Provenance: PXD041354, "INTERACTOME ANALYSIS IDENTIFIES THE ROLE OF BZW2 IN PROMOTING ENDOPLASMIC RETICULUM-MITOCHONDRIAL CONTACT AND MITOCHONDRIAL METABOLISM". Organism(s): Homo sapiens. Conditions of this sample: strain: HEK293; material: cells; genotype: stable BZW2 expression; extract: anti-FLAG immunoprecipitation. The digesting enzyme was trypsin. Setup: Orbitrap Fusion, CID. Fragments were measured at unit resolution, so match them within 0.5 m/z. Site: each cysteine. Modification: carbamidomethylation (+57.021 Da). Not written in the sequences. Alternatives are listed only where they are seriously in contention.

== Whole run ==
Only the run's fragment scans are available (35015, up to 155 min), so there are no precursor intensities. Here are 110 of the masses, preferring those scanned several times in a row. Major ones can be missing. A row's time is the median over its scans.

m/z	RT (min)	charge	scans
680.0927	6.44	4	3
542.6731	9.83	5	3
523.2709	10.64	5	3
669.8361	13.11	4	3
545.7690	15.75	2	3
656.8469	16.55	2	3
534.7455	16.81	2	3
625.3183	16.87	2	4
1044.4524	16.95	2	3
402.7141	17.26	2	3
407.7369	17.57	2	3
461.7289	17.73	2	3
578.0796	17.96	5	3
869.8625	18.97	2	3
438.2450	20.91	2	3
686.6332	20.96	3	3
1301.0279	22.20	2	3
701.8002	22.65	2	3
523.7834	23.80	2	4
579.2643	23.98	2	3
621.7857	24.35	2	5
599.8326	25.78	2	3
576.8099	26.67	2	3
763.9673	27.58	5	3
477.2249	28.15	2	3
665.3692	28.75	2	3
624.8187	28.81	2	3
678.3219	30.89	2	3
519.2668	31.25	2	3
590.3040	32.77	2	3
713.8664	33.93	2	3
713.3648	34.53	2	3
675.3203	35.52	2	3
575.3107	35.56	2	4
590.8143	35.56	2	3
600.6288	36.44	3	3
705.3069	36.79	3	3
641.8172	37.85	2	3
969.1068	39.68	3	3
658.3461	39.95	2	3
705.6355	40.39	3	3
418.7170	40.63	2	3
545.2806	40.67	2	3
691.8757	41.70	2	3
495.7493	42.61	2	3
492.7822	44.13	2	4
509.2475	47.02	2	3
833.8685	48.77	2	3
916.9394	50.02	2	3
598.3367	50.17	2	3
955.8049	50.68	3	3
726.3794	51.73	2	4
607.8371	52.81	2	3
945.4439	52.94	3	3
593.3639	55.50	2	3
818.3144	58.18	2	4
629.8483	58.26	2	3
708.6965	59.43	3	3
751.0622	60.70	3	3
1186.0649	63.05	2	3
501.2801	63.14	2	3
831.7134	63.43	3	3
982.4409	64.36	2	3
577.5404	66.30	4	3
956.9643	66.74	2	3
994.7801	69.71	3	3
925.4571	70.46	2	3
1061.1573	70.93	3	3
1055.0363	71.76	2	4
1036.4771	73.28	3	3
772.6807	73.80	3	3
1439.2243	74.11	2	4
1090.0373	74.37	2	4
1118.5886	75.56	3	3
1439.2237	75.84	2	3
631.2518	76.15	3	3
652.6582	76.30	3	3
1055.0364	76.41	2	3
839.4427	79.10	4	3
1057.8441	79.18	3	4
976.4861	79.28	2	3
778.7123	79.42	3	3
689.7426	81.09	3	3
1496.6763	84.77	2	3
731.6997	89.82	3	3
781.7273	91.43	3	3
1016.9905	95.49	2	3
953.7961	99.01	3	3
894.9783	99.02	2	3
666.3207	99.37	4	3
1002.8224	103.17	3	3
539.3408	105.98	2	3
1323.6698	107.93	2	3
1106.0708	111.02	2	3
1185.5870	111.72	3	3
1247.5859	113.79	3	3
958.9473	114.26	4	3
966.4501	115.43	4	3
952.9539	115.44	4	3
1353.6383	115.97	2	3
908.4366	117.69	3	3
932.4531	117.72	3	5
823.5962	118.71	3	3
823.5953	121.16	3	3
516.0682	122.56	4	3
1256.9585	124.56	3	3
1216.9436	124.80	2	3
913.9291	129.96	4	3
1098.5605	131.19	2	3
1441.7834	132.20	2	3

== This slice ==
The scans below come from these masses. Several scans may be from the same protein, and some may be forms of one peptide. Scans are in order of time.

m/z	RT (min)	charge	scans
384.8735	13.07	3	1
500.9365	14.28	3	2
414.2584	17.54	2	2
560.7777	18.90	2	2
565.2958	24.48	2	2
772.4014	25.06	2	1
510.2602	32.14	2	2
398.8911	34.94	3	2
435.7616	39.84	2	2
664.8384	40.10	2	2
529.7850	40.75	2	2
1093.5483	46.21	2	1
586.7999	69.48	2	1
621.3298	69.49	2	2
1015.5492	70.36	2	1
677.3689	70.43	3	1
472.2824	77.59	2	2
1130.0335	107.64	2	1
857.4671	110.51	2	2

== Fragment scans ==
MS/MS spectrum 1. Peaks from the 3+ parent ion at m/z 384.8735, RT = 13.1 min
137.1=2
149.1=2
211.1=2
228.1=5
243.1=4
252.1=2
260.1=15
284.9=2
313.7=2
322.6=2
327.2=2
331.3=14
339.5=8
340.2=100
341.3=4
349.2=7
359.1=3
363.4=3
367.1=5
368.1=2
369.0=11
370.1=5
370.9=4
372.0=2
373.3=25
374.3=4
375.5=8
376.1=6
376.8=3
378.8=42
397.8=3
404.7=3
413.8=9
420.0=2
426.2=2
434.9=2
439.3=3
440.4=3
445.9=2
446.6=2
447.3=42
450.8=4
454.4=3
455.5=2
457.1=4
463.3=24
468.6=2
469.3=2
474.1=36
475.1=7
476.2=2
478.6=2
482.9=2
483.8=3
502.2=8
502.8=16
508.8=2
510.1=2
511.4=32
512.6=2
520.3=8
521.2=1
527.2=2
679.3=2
What each peak is:
y3+ +K[Label:13C(6)15N(2)]YK[Label:13C(6)15N(2)]	454.4
y5+ +PQ	679.3
y5++	340.2
y6++ +D	397.8
y7++ +V	447.3
y8++ +Q	511.4
b2+ +MQ	260.1
b3+ +V	359.1
b4+ +D	474.1
a3+	331.3
p-H2O+++	378.8
b4+ 13C	475.1
Assignment: MQVDPQK[Label:13C(6)15N(2)]YK[Label:13C(6)15N(2)]
Probability correct: 0.98
Alternative assignments: none in contention

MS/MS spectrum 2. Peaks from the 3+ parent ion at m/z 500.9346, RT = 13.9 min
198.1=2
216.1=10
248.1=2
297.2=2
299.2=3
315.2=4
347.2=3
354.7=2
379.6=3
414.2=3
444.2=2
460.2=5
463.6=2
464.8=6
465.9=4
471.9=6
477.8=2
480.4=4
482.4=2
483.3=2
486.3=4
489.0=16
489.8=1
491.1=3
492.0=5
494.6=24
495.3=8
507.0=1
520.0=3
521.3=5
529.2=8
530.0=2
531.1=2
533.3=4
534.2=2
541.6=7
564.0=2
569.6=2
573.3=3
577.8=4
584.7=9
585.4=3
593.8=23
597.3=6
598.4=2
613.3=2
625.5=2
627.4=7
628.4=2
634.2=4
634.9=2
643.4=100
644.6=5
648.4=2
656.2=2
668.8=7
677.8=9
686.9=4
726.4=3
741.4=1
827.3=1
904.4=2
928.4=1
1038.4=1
What each peak is:
y2+ +TK	248.1
y3+ +V	347.2
y4+ +L	460.2
y5+ +H	597.3
y5++	299.2
y6+ +E	726.4
y7++ +T	414.2
y8++ +T	464.8
y9++ +E	529.2
y10++ +E	593.8
y11++ +V	643.4
b2+ +SK	216.1
b3+ +V	315.2
b5+ +EE	573.3
b8+ +TTE	904.4
b9++ +H	521.3
b10++ +L	577.8
b11++ +V	627.4
b12++ +T	677.8
y10-H2O++	584.7
y5+ 13C	598.4
Assignment: SKVEETTEHLVTK
Probability correct: 0.99
Alternative assignments: none in contention

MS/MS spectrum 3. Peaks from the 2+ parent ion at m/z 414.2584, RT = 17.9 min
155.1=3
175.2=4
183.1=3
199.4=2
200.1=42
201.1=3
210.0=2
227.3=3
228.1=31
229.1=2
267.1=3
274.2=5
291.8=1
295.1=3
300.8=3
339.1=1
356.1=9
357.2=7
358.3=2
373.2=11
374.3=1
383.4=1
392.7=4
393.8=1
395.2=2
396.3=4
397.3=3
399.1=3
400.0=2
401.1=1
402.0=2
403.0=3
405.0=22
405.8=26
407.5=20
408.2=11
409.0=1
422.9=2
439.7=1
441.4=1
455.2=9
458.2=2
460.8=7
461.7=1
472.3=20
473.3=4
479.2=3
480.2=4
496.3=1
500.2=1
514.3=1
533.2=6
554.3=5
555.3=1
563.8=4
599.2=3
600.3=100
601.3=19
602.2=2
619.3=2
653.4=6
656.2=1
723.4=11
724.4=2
What each peak is:
y1+ +R	175.2
y2+ +V	274.2
y3+ +V	373.2
y4+ +V	472.3
y5+ +Q	600.3
y5++	300.8
b2+ +NI	228.1
b3+ +Q	356.1
b4+ +V	455.2
b5+ +V	554.3
b6+ +V	653.4
a2+	200.1
p-H2O++	405.0
y3+ 13C	374.3
y4+ 13C	473.3
b5+ 13C	555.3
y5+ 13C	601.3
Assignment: NIQVVVR
Probability correct: 0.99
Alternative assignments: none in contention

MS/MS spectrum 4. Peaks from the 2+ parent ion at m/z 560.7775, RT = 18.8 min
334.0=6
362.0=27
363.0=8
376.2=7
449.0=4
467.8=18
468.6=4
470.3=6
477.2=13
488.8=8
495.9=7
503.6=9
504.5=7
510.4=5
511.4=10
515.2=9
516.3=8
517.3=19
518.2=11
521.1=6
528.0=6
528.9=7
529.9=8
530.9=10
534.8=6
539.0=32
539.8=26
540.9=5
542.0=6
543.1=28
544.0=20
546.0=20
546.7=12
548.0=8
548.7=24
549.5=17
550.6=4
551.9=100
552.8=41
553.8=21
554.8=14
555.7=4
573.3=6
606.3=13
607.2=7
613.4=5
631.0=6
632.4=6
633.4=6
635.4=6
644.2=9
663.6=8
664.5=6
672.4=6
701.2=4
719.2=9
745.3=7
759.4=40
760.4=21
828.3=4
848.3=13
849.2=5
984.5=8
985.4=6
What each peak is:
y3+ +TQK	376.2
y4+ +T	477.2
y5+ +E	606.3
y6+ +L	719.2
y7+ +E	848.3
y8++ +Q	488.8
b4+	515.2
b5+ +E	644.2
b6+ +T	745.3
b7-H2O+	828.3
p-H2O++	551.9
y7+ 13C	849.2
Assignment: [Carbamyl]-TQELETTQK
Probability correct: 0.75
Alternative assignments: other, 0.25

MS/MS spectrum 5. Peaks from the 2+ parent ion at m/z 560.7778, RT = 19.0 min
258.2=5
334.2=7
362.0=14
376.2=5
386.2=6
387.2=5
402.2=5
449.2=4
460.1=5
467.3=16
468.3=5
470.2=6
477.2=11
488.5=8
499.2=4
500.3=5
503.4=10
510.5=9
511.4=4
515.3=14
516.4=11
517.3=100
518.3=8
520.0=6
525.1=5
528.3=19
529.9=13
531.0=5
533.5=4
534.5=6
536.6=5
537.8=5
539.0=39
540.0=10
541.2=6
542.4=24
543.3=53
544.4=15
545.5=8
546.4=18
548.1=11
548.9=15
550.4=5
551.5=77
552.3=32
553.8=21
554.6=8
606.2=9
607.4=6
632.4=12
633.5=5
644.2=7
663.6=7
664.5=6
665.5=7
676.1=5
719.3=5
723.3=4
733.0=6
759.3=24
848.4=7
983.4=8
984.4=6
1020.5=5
What each peak is:
y3+ +TQK	376.2
y4+ +T	477.2
y5+ +E	606.2
y6+ +L	719.3
y7+ +E	848.4
b3+ +[Carbamyl]-TQE	402.2
b4+ +L	515.3
b5+ +E	644.2
y4-NH3+	460.1
p-H2O++	551.5
Assignment: [Carbamyl]-TQELETTQK
Probability correct: 0.75
Alternative assignments: other, 0.25

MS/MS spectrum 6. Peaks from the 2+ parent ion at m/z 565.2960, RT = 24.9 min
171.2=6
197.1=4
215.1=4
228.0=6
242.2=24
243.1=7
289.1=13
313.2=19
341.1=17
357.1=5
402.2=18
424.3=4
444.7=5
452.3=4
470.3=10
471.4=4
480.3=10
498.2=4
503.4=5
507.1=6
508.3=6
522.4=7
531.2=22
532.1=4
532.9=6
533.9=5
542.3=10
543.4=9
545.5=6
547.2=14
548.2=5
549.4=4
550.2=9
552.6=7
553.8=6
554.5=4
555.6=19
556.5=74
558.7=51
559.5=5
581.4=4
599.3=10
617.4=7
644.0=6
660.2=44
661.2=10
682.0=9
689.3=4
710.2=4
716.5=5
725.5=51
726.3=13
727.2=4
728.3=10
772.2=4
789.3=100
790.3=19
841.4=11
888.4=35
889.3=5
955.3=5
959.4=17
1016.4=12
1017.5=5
What each peak is:
y2+ +NR	289.1
y3+ +L	402.2
y4+ +E	531.2
y5+ +E	660.2
y6+ +E	789.3
y7+ +V	888.4
y7++	444.7
y8+ +A	959.4
y8++	480.3
y9+ +G	1016.4
b2+ +IG	171.2
b3+ +A	242.2
b4+ +V	341.1
b5+ +E	470.3
b6+ +E	599.3
b7+ +E	728.3
b8+ +L	841.4
b9+ +N	955.3
y6-NH3+	772.2
b5-H2O+	452.3
b7-H2O+	710.2
a4+	313.2
p-H2O++	556.5
b5+ 13C	471.4
y4+ 13C	532.1
y5+ 13C	661.2
y6+ 13C	790.3
y7+ 13C	889.3
y9+ 13C	1017.5
Assignment: IGAVEEELNR
Probability correct: 0.99
Alternative assignments: none in contention

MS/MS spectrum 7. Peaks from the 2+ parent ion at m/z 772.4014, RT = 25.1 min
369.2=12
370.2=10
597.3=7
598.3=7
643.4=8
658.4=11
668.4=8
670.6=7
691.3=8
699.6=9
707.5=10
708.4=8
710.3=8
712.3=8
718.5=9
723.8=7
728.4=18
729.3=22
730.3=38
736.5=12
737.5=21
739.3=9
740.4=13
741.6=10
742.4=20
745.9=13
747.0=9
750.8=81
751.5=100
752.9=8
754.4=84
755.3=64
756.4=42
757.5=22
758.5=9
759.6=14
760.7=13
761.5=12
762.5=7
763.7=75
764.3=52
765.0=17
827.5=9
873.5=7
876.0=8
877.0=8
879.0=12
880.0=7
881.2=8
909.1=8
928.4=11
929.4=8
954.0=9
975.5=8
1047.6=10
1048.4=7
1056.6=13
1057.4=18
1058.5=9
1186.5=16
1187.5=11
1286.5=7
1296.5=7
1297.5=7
What each peak is:
y5+	597.3
y7+ +TE	827.5
y8+ +T	928.4
y9+ +E	1057.4
y10+ +E	1186.5
y11++ +V	643.4
y12++ +K	707.5
b11+	1296.5
p-H2O++	763.7
p-NH3++	764.3
y9+ 13C	1058.5
y10+ 13C	1187.5
Assignment: [Carbamyl]-SKVEETTEHLVTK
Probability correct: 0.25
Alternative assignments: other, 0.75

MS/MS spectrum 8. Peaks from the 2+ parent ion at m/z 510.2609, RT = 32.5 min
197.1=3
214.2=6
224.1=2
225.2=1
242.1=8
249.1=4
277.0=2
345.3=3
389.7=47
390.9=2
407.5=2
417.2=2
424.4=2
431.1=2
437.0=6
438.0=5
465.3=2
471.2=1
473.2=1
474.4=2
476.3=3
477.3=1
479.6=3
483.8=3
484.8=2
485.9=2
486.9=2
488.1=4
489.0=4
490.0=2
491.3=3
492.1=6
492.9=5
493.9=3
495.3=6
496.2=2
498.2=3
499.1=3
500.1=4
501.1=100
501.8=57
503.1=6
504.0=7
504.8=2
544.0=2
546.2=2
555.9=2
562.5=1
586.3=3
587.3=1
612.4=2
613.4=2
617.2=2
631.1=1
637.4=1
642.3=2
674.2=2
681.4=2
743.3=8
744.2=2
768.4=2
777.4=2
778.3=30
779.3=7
What each peak is:
y3+ +MMK[Label:13C(6)15N(2)]	417.2
y6+ +PYT	778.3
y6++	389.7
b2+ +QI	242.1
y4-H2O+	500.1
b5-NH3+	586.3
a2+	214.2
p-H2O++	501.1
b5-NH3+ 13C	587.3
y6+ 13C	779.3
Assignment: QIPYTMMK[Label:13C(6)15N(2)]
Probability correct: 0.90
Alternative assignments: none in contention

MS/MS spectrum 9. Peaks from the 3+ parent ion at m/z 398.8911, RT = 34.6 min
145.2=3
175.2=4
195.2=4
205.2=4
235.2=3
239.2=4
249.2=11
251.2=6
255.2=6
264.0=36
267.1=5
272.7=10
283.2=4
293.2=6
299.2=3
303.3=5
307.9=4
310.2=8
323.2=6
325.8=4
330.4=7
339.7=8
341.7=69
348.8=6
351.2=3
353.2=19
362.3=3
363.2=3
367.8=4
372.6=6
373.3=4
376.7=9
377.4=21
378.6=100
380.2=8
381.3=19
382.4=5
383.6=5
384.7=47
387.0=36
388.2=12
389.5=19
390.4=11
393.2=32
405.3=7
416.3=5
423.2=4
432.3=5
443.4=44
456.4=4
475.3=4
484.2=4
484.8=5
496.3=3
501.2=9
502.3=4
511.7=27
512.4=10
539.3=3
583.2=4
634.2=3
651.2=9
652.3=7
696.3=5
What each peak is:
y1+ +R	175.2
y2+ +K	303.3
y3+ +L	416.3
y4++ +Q	272.7
y6++ +LD	387.0
y7++ +L	443.4
y8++ +H	511.7
y8+++	341.7
b2+ +[Carbamyl]-EH	310.2
b3+ +L	423.2
b5+ +LD	651.2
b6-H2O++	381.3
p-H2O+++	393.2
Assignment: [Carbamyl]-EHLLDQLKR
Probability correct: 0.80
Alternative assignments: other, 0.20

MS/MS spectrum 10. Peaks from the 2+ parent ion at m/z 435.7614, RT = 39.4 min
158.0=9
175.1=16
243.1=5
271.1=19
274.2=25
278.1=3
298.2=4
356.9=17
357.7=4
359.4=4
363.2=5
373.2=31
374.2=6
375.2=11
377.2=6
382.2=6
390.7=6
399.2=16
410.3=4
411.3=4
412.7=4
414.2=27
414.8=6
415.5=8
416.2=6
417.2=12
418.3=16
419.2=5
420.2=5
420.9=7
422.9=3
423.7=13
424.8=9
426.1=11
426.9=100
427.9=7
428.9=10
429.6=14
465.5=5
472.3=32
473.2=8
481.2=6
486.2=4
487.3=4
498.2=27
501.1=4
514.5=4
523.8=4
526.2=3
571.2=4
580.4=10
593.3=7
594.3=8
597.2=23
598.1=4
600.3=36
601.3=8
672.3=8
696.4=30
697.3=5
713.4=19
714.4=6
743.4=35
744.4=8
Compared with scan 3, the neutral mass is about 43.01 Da heavier. The peaks in common include that scan's y1+, y2+, y3+, y4+ and y5+. Shifted by that mass: that scan's b2+ to 271.1, b3+ to 399.2, b4+ to 498.2, b5+ to 597.2, b6+ to 696.4.
What each peak is:
y1+ +R	175.1
y2+ +V	274.2
y3+ +V	373.2
y4+ +V	472.3
y5+ +Q	600.3
y6+ +I	713.4
b1+ +[Carbamyl]-N	158.0
b2+ +I	271.1
b3+ +Q	399.2
b4+ +V	498.2
b5+ +V	597.2
b6+ +V	696.4
b3-NH3+	382.2
b4-NH3+	481.2
b5-NH3+	580.4
a2+	243.1
p-H2O++	426.9
y3+ 13C	374.2
y4+ 13C	473.2
b5+ 13C	598.1
y5+ 13C	601.3
b6+ 13C	697.3
y6+ 13C	714.4
Assignment: [Carbamyl]-NIQVVVR
Probability correct: 0.90
Alternative assignments: none in contention

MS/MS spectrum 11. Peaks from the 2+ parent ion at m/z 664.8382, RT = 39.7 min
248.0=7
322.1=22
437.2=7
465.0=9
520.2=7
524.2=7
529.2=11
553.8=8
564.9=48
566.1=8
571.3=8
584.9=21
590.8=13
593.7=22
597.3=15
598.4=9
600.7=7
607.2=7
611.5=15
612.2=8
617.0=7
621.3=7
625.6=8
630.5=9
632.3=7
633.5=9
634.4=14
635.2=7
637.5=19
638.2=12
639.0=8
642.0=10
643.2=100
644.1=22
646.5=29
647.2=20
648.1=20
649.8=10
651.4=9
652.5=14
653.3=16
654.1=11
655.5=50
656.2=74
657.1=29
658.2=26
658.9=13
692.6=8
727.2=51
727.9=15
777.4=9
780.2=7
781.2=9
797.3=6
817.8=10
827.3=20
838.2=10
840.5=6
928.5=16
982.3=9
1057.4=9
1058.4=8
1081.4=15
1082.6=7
Relative to scan 2, this peptide measures about 172.12 Da lighter. Shared peaks include scan 2's y2+, y5+, y8++, y9++ and y10++.
What each peak is:
y2+ +TK	248.0
y5+ +HLV	597.3
y7+ +TE	827.3
y8+ +T	928.5
y8++	465.0
y9+ +E	1057.4
y9++	529.2
y10++ +E	593.7
b8+	982.3
b9+ +V	1081.4
y9-H2O++	520.2
p-H2O++	655.5
y9+ 13C	1058.4
b9+ 13C	1082.6
Assignment: [Carbamyl]-VEETTEHLVTK
Probability correct: 0.85
Alternative assignments: other, 0.15

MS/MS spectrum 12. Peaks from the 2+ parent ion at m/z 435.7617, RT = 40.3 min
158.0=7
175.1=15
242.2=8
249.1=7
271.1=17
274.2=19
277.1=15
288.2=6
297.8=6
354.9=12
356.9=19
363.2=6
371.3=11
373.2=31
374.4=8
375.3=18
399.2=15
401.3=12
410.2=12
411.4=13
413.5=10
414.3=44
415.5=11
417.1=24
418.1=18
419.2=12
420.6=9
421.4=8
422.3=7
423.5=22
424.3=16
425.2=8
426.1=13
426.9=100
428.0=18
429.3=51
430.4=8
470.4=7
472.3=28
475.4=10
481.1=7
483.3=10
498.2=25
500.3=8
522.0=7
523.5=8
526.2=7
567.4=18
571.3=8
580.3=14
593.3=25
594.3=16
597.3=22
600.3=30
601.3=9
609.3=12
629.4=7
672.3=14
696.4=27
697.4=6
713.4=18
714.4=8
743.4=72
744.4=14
Same precursor as scan 10. Recurring here: scan 10's b5+, b6+, y1+, y2+, y3+, y4+, y5+ and y6+.
What each peak is:
y1+ +R	175.1
y2+ +V	274.2
y3+ +V	373.2
y4+ +V	472.3
y5+ +Q	600.3
y6+ +I	713.4
b2+ +[Carbamyl]-NI	271.1
b3+ +Q	399.2
b4+ +V	498.2
b5+ +V	597.3
b6+ +V	696.4
p-H2O++	426.9
y3+ 13C	374.4
y5+ 13C	601.3
b6+ 13C	697.4
y6+ 13C	714.4
Assignment: [Carbamyl]-NIQVVVR
Probability correct: 0.90
Alternative assignments: none in contention

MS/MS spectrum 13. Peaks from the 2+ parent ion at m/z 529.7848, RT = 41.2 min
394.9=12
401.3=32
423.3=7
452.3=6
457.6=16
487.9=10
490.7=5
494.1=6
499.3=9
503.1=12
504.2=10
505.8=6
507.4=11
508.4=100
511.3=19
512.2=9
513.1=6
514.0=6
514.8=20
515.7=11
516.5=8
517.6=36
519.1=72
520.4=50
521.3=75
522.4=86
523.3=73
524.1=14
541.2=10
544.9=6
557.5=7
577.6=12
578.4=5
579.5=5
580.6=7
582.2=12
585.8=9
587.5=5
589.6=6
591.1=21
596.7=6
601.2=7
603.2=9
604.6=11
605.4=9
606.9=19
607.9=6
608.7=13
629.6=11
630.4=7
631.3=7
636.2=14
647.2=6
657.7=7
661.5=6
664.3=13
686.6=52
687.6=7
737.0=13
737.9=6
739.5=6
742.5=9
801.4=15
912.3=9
What each peak is:
y3+ +FEK	423.3
y5+ +QI	664.3
y6+ +H	801.4
y6++	401.3
y7++ +L	457.6
b3+ +[Carbamyl]-TLH	394.9
b5+ +QI	636.2
b7+ +FE	912.3
y5-NH3+	647.2
p-H2O++	520.4
Assignment: [Carbamyl]-TLHQIFEK
Probability correct: 0.85
Alternative assignments: other, 0.15

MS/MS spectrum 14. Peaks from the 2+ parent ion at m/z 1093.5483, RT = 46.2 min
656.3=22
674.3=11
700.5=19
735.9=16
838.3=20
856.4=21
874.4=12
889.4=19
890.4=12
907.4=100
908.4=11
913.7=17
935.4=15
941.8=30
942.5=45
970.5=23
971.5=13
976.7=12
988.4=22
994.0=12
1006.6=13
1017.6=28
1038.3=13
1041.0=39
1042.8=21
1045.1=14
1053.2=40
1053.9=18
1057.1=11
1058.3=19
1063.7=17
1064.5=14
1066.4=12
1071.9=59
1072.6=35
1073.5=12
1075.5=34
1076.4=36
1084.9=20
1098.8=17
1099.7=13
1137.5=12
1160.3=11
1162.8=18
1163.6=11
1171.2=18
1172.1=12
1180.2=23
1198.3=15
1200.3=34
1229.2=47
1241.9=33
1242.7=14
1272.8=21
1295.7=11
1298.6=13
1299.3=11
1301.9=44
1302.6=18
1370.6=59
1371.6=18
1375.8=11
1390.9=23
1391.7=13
What each peak is:
y12+	1370.6
b10+	1200.3
y12+ 13C	1371.6
Assignment: [Carbamyl]-CENIQKPLSSVQENIQQK
Probability correct: 0.25
Alternative assignments: other, 0.75

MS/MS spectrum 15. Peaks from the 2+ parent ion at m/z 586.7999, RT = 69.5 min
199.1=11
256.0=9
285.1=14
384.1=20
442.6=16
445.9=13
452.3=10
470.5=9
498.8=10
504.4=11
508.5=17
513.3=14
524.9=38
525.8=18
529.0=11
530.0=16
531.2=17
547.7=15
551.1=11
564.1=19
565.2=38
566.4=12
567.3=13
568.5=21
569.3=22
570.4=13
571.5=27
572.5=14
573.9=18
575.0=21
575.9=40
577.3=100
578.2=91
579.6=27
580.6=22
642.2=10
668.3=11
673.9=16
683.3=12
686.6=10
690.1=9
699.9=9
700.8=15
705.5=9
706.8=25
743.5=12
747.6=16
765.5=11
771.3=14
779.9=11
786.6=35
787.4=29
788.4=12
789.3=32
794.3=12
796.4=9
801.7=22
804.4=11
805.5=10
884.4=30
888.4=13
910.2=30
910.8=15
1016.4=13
Compared with scan 6, this peptide measures about 43.01 Da heavier. Recurring here: scan 6's y4+, y6+, y7+ and y9+. Moved by the same mass: scan 6's b3+ to 285.1, b4+ to 384.1, b6+ to 642.2, b7+ to 771.3, b8+ to 884.4.
What each peak is:
y4+	531.2
y6+ +EE	789.3
y7+ +V	888.4
y9+ +GA	1016.4
b3+ +[Carbamyl]-IGA	285.1
b4+ +V	384.1
b6+ +EE	642.2
b7+ +E	771.3
b8+ +L	884.4
Assignment: [Carbamyl]-IGAVEEELNR
Probability correct: 0.90
Alternative assignments: none in contention

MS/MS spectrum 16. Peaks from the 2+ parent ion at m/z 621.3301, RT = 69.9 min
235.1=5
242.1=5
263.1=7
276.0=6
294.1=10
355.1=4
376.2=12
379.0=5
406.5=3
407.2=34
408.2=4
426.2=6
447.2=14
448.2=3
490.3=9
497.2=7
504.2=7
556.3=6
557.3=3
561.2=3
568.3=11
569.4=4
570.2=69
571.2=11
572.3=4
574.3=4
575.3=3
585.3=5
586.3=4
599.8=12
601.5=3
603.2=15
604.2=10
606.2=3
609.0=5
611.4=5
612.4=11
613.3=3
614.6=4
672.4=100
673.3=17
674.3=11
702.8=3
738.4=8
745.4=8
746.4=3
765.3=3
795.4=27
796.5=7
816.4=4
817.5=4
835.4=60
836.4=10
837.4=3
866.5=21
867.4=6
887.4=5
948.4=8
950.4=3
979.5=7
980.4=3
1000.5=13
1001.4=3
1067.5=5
What each peak is:
y6+	672.4
y7+ +Y	835.4
y8+ +L	948.4
y9++ +Y	556.3
b2+ +[Carbamyl]-SY	294.1
b3+ +L	407.2
b4+ +Y	570.2
b9+	1067.5
b2-H2O+	276.0
b8-H2O+	950.4
p-H2O++	612.4
b3+ 13C	408.2
b4+ 13C	571.2
y6+ 13C	673.3
y7+ 13C	836.4
Assignment: [Carbamyl]-SYLYPSTLVR
Probability correct: 0.90
Alternative assignments: none in contention

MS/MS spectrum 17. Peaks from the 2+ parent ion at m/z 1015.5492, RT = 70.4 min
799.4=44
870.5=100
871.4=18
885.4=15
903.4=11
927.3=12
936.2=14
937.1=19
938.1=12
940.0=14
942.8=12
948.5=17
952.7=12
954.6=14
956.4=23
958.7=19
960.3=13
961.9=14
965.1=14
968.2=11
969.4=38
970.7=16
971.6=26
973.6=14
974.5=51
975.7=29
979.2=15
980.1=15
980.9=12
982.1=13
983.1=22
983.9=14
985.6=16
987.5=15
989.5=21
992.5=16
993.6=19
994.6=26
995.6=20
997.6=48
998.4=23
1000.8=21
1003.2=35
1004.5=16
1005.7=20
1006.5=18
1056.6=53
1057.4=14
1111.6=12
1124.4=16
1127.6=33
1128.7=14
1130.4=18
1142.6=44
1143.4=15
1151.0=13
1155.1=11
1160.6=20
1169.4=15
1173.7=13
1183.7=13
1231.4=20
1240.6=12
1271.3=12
What each peak is:
y7+	799.4
y8+ +A	870.5
y9+ +V	969.4
y10+ +S	1056.6
y11+ +A	1127.6
y12+ +L	1240.6
b9+	903.4
b10+ +A	974.5
b12+ +SV	1160.6
b13+ +A	1231.4
b9-H2O+	885.4
b12-H2O+	1142.6
p-H2O++	1006.5
y8+ 13C	871.4
b10+ 13C	975.7
y10+ 13C	1057.4
y11+ 13C	1128.7
b12-H2O+ 13C	1143.4
Assignment: TSDVSQATLASVAPVFTVTK[Label:13C(6)15N(2)]
Probability correct: 0.90
Alternative assignments: none in contention

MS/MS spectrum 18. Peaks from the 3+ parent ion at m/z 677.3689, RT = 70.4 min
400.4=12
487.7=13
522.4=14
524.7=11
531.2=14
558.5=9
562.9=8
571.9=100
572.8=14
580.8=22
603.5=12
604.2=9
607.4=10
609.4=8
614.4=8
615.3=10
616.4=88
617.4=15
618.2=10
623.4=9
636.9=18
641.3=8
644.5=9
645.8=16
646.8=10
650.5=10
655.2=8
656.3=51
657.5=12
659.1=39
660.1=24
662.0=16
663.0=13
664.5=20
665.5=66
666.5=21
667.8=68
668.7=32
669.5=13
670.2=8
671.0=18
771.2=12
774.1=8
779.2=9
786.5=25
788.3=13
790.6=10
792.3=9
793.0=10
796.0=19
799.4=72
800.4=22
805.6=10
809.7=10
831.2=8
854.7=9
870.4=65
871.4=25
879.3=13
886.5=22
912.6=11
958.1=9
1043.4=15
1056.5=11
The same neutral mass as scan 17, at another charge and at about the same time. Recurring here: scan 17's y7+, y8+ and y10+.
What each peak is:
y5+	603.5
y7+ +PV	799.4
y8+ +A	870.4
y10+ +SV	1056.5
y15++	771.2
b10++	487.7
b11++ +S	531.2
b12++ +V	580.8
b13++ +A	616.4
b12-H2O++	571.9
y7+ 13C	800.4
y8+ 13C	871.4
Assignment: TSDVSQATLASVAPVFTVTK[Label:13C(6)15N(2)]
Probability correct: 0.90
Alternative assignments: none in contention

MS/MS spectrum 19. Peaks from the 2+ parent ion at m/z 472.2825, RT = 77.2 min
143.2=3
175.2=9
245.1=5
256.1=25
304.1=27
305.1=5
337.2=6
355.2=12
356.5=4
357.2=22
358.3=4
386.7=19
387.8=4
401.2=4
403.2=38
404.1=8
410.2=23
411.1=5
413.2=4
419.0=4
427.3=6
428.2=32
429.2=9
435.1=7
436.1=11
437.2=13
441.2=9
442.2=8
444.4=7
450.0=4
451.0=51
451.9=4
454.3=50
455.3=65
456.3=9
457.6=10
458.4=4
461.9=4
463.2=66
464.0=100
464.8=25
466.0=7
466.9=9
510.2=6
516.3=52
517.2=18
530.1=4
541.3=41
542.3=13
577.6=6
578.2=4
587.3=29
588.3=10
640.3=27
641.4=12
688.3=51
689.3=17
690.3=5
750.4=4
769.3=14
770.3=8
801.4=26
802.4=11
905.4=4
What each peak is:
y1+ +R	175.2
y2+ +E	304.1
y3+ +V	403.2
y4+ +L	516.3
y5+ +A	587.3
y6+ +T	688.3
y7+ +I	801.4
y7++	401.2
b1+ +[Carbamyl]-V	143.2
b2+ +I	256.1
b3+ +T	357.2
b4+ +A	428.2
b5+ +L	541.3
b6+ +V	640.3
b7+ +E	769.3
b4-H2O+	410.2
p-H2O++	463.2
b3+ 13C	358.3
y3+ 13C	404.1
b4-H2O+ 13C	411.1
b4+ 13C	429.2
y4+ 13C	517.2
b5+ 13C	542.3
y5+ 13C	588.3
b6+ 13C	641.4
y6+ 13C	689.3
b7+ 13C	770.3
y7+ 13C	802.4
Assignment: [Carbamyl]-VITALVER
Probability correct: 0.90
Alternative assignments: none in contention

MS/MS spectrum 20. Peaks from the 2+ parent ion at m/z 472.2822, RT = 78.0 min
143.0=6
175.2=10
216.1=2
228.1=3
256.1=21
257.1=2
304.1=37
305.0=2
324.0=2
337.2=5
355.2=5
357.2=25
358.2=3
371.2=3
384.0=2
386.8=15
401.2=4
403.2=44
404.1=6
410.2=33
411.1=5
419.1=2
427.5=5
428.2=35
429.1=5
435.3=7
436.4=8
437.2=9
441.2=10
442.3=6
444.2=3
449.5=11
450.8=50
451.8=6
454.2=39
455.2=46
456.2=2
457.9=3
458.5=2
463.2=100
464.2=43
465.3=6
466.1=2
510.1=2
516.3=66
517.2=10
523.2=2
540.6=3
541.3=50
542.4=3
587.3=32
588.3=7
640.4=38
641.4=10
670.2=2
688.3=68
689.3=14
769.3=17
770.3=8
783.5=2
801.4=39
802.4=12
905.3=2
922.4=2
The same precursor as scan 19. The peaks in common include that scan's y1+, y2+, y3+, y4+, y5+, y6+, y7+ and y7++.
What each peak is:
y1+ +R	175.2
y2+ +E	304.1
y3+ +V	403.2
y4+ +L	516.3
y5+ +A	587.3
y6+ +T	688.3
y7+ +I	801.4
y7++	401.2
b1+ +[Carbamyl]-V	143.0
b2+ +I	256.1
b3+ +T	357.2
b4+ +A	428.2
b5+ +L	541.3
b6+ +V	640.4
b7+ +E	769.3
y7-H2O+	783.5
b4-H2O+	410.2
a2+	228.1
p-H2O++	463.2
b3+ 13C	358.2
y3+ 13C	404.1
b4-H2O+ 13C	411.1
b4+ 13C	429.1
y4+ 13C	517.2
b5+ 13C	542.4
y5+ 13C	588.3
b6+ 13C	641.4
y6+ 13C	689.3
b7+ 13C	770.3
y7+ 13C	802.4
Assignment: [Carbamyl]-VITALVER
Probability correct: 0.90
Alternative assignments: none in contention

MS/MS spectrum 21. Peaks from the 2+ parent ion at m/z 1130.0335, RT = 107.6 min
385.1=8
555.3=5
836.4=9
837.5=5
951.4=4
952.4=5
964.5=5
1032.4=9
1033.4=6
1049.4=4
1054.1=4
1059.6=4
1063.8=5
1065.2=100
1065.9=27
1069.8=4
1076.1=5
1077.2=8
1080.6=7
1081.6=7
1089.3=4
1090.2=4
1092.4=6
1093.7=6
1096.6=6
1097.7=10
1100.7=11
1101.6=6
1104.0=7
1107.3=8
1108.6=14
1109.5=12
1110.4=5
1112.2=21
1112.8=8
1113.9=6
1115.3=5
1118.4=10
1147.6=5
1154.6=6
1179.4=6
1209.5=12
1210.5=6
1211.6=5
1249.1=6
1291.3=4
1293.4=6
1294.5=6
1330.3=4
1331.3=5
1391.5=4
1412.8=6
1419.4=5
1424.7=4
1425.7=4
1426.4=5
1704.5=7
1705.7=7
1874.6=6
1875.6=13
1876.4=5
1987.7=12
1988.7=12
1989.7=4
What each peak is:
y3+ +IPR	385.1
y5+ +GI	555.3
y8+ +PLA	836.4
y9+ +D	951.4
y10+ +E	1080.6
y11+ +E	1209.5
y18++	1065.2
b9+	1179.4
b14+	1704.5
b16+ +GI	1874.6
b17+ +I	1987.7
b8-H2O+	1032.4
b10-NH3+	1291.3
y8+ 13C	837.5
y11+ 13C	1210.5
b14+ 13C	1705.7
b17+ 13C	1988.7
Assignment: [Carbamyl]-SPNEEYTWEEDPLAGIIPR
Probability correct: 0.40
Alternative assignments: other, 0.60

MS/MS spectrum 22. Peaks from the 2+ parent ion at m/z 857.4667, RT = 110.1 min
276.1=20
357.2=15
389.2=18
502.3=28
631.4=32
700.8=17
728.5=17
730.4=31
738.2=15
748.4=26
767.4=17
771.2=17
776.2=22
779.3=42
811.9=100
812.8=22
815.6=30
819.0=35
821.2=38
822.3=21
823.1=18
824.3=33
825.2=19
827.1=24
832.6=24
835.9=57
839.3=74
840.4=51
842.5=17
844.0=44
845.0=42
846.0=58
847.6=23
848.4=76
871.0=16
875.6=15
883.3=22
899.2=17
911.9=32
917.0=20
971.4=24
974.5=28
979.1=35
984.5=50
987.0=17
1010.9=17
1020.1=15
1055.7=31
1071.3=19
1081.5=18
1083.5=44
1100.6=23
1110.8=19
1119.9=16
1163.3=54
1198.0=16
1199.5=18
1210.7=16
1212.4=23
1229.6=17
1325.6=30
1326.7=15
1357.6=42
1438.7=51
What each peak is:
y2+ +EK	276.1
y3+ +I	389.2
y4+ +L	502.3
y5+ +E	631.4
y6+ +V	730.4
y8+ +QI	971.4
y9+ +E	1100.6
y10+ +E	1229.6
y11+ +Q	1357.6
y13++ +TV	779.3
b3+ +[Carbamyl]-LTV	357.2
b8+	984.5
b9+ +V	1083.5
b11+ +EL	1325.6
b12+ +I	1438.7
p-H2O++	848.4
b11+ 13C	1326.7
Assignment: [Carbamyl]-LTVQEEQIVELIEK
Probability correct: 0.85
Alternative assignments: other, 0.15

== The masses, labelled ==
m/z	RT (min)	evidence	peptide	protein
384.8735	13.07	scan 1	MQVDPQK[Label:13C(6)15N(2)]YK[Label:13C(6)15N(2)]	SLC25A3
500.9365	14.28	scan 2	SKVEETTEHLVTK	KIF11
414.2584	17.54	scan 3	NIQVVVR	KIF11
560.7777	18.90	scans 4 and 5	[Carbamyl]-TQELETTQK (uncertain)	KIF11, if the peptide is right
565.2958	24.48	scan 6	IGAVEEELNR	KIF11
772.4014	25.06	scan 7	[Carbamyl]-SKVEETTEHLVTK (only a guess)	KIF11, if the peptide is right
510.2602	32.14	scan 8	QIPYTMMK[Label:13C(6)15N(2)]	SLC25A3
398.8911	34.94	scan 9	[Carbamyl]-EHLLDQLKR (uncertain)	KIF11, if the peptide is right
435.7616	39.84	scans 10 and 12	[Carbamyl]-NIQVVVR	KIF11
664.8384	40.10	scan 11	[Carbamyl]-VEETTEHLVTK	KIF11
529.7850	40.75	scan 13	[Carbamyl]-TLHQIFEK	KIF11
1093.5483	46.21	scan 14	[Carbamyl]-CENIQKPLSSVQENIQQK (only a guess)	KIF11, if the peptide is right
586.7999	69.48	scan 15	[Carbamyl]-IGAVEEELNR	KIF11
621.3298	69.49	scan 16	[Carbamyl]-SYLYPSTLVR	KIF11
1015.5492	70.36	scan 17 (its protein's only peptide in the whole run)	TSDVSQATLASVAPVFTVTK[Label:13C(6)15N(2)]	MRS2 (rests on one peptide)
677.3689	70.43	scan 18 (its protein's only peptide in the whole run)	TSDVSQATLASVAPVFTVTK[Label:13C(6)15N(2)]	MRS2 (rests on one peptide)
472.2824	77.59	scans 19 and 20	[Carbamyl]-VITALVER	KIF11
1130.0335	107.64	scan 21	[Carbamyl]-SPNEEYTWEEDPLAGIIPR (only a guess)	KIF11, if the peptide is right
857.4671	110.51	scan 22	[Carbamyl]-LTVQEEQIVELIEK	KIF11

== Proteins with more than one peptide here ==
- Scans 1 and 8: 2 peptides of Solute carrier family 25 member 3 (SLC25A3, Q00325). These scans cover residues 93-101 and 227-234 of its 362 residues.
- Scans 2, 3, 6, 10, 11, 12, 13, 15, 16, 19, 20 and 22: 8 peptides of Kinesin-like protein KIF11 (KIF11, P52732). These scans cover residues 18-24, 139-146, 298-305, 412-435, 931-940 and 1033-1045 of its 1056 residues. Scans 4, 5, 7, 9, 14 and 21 may belong here too.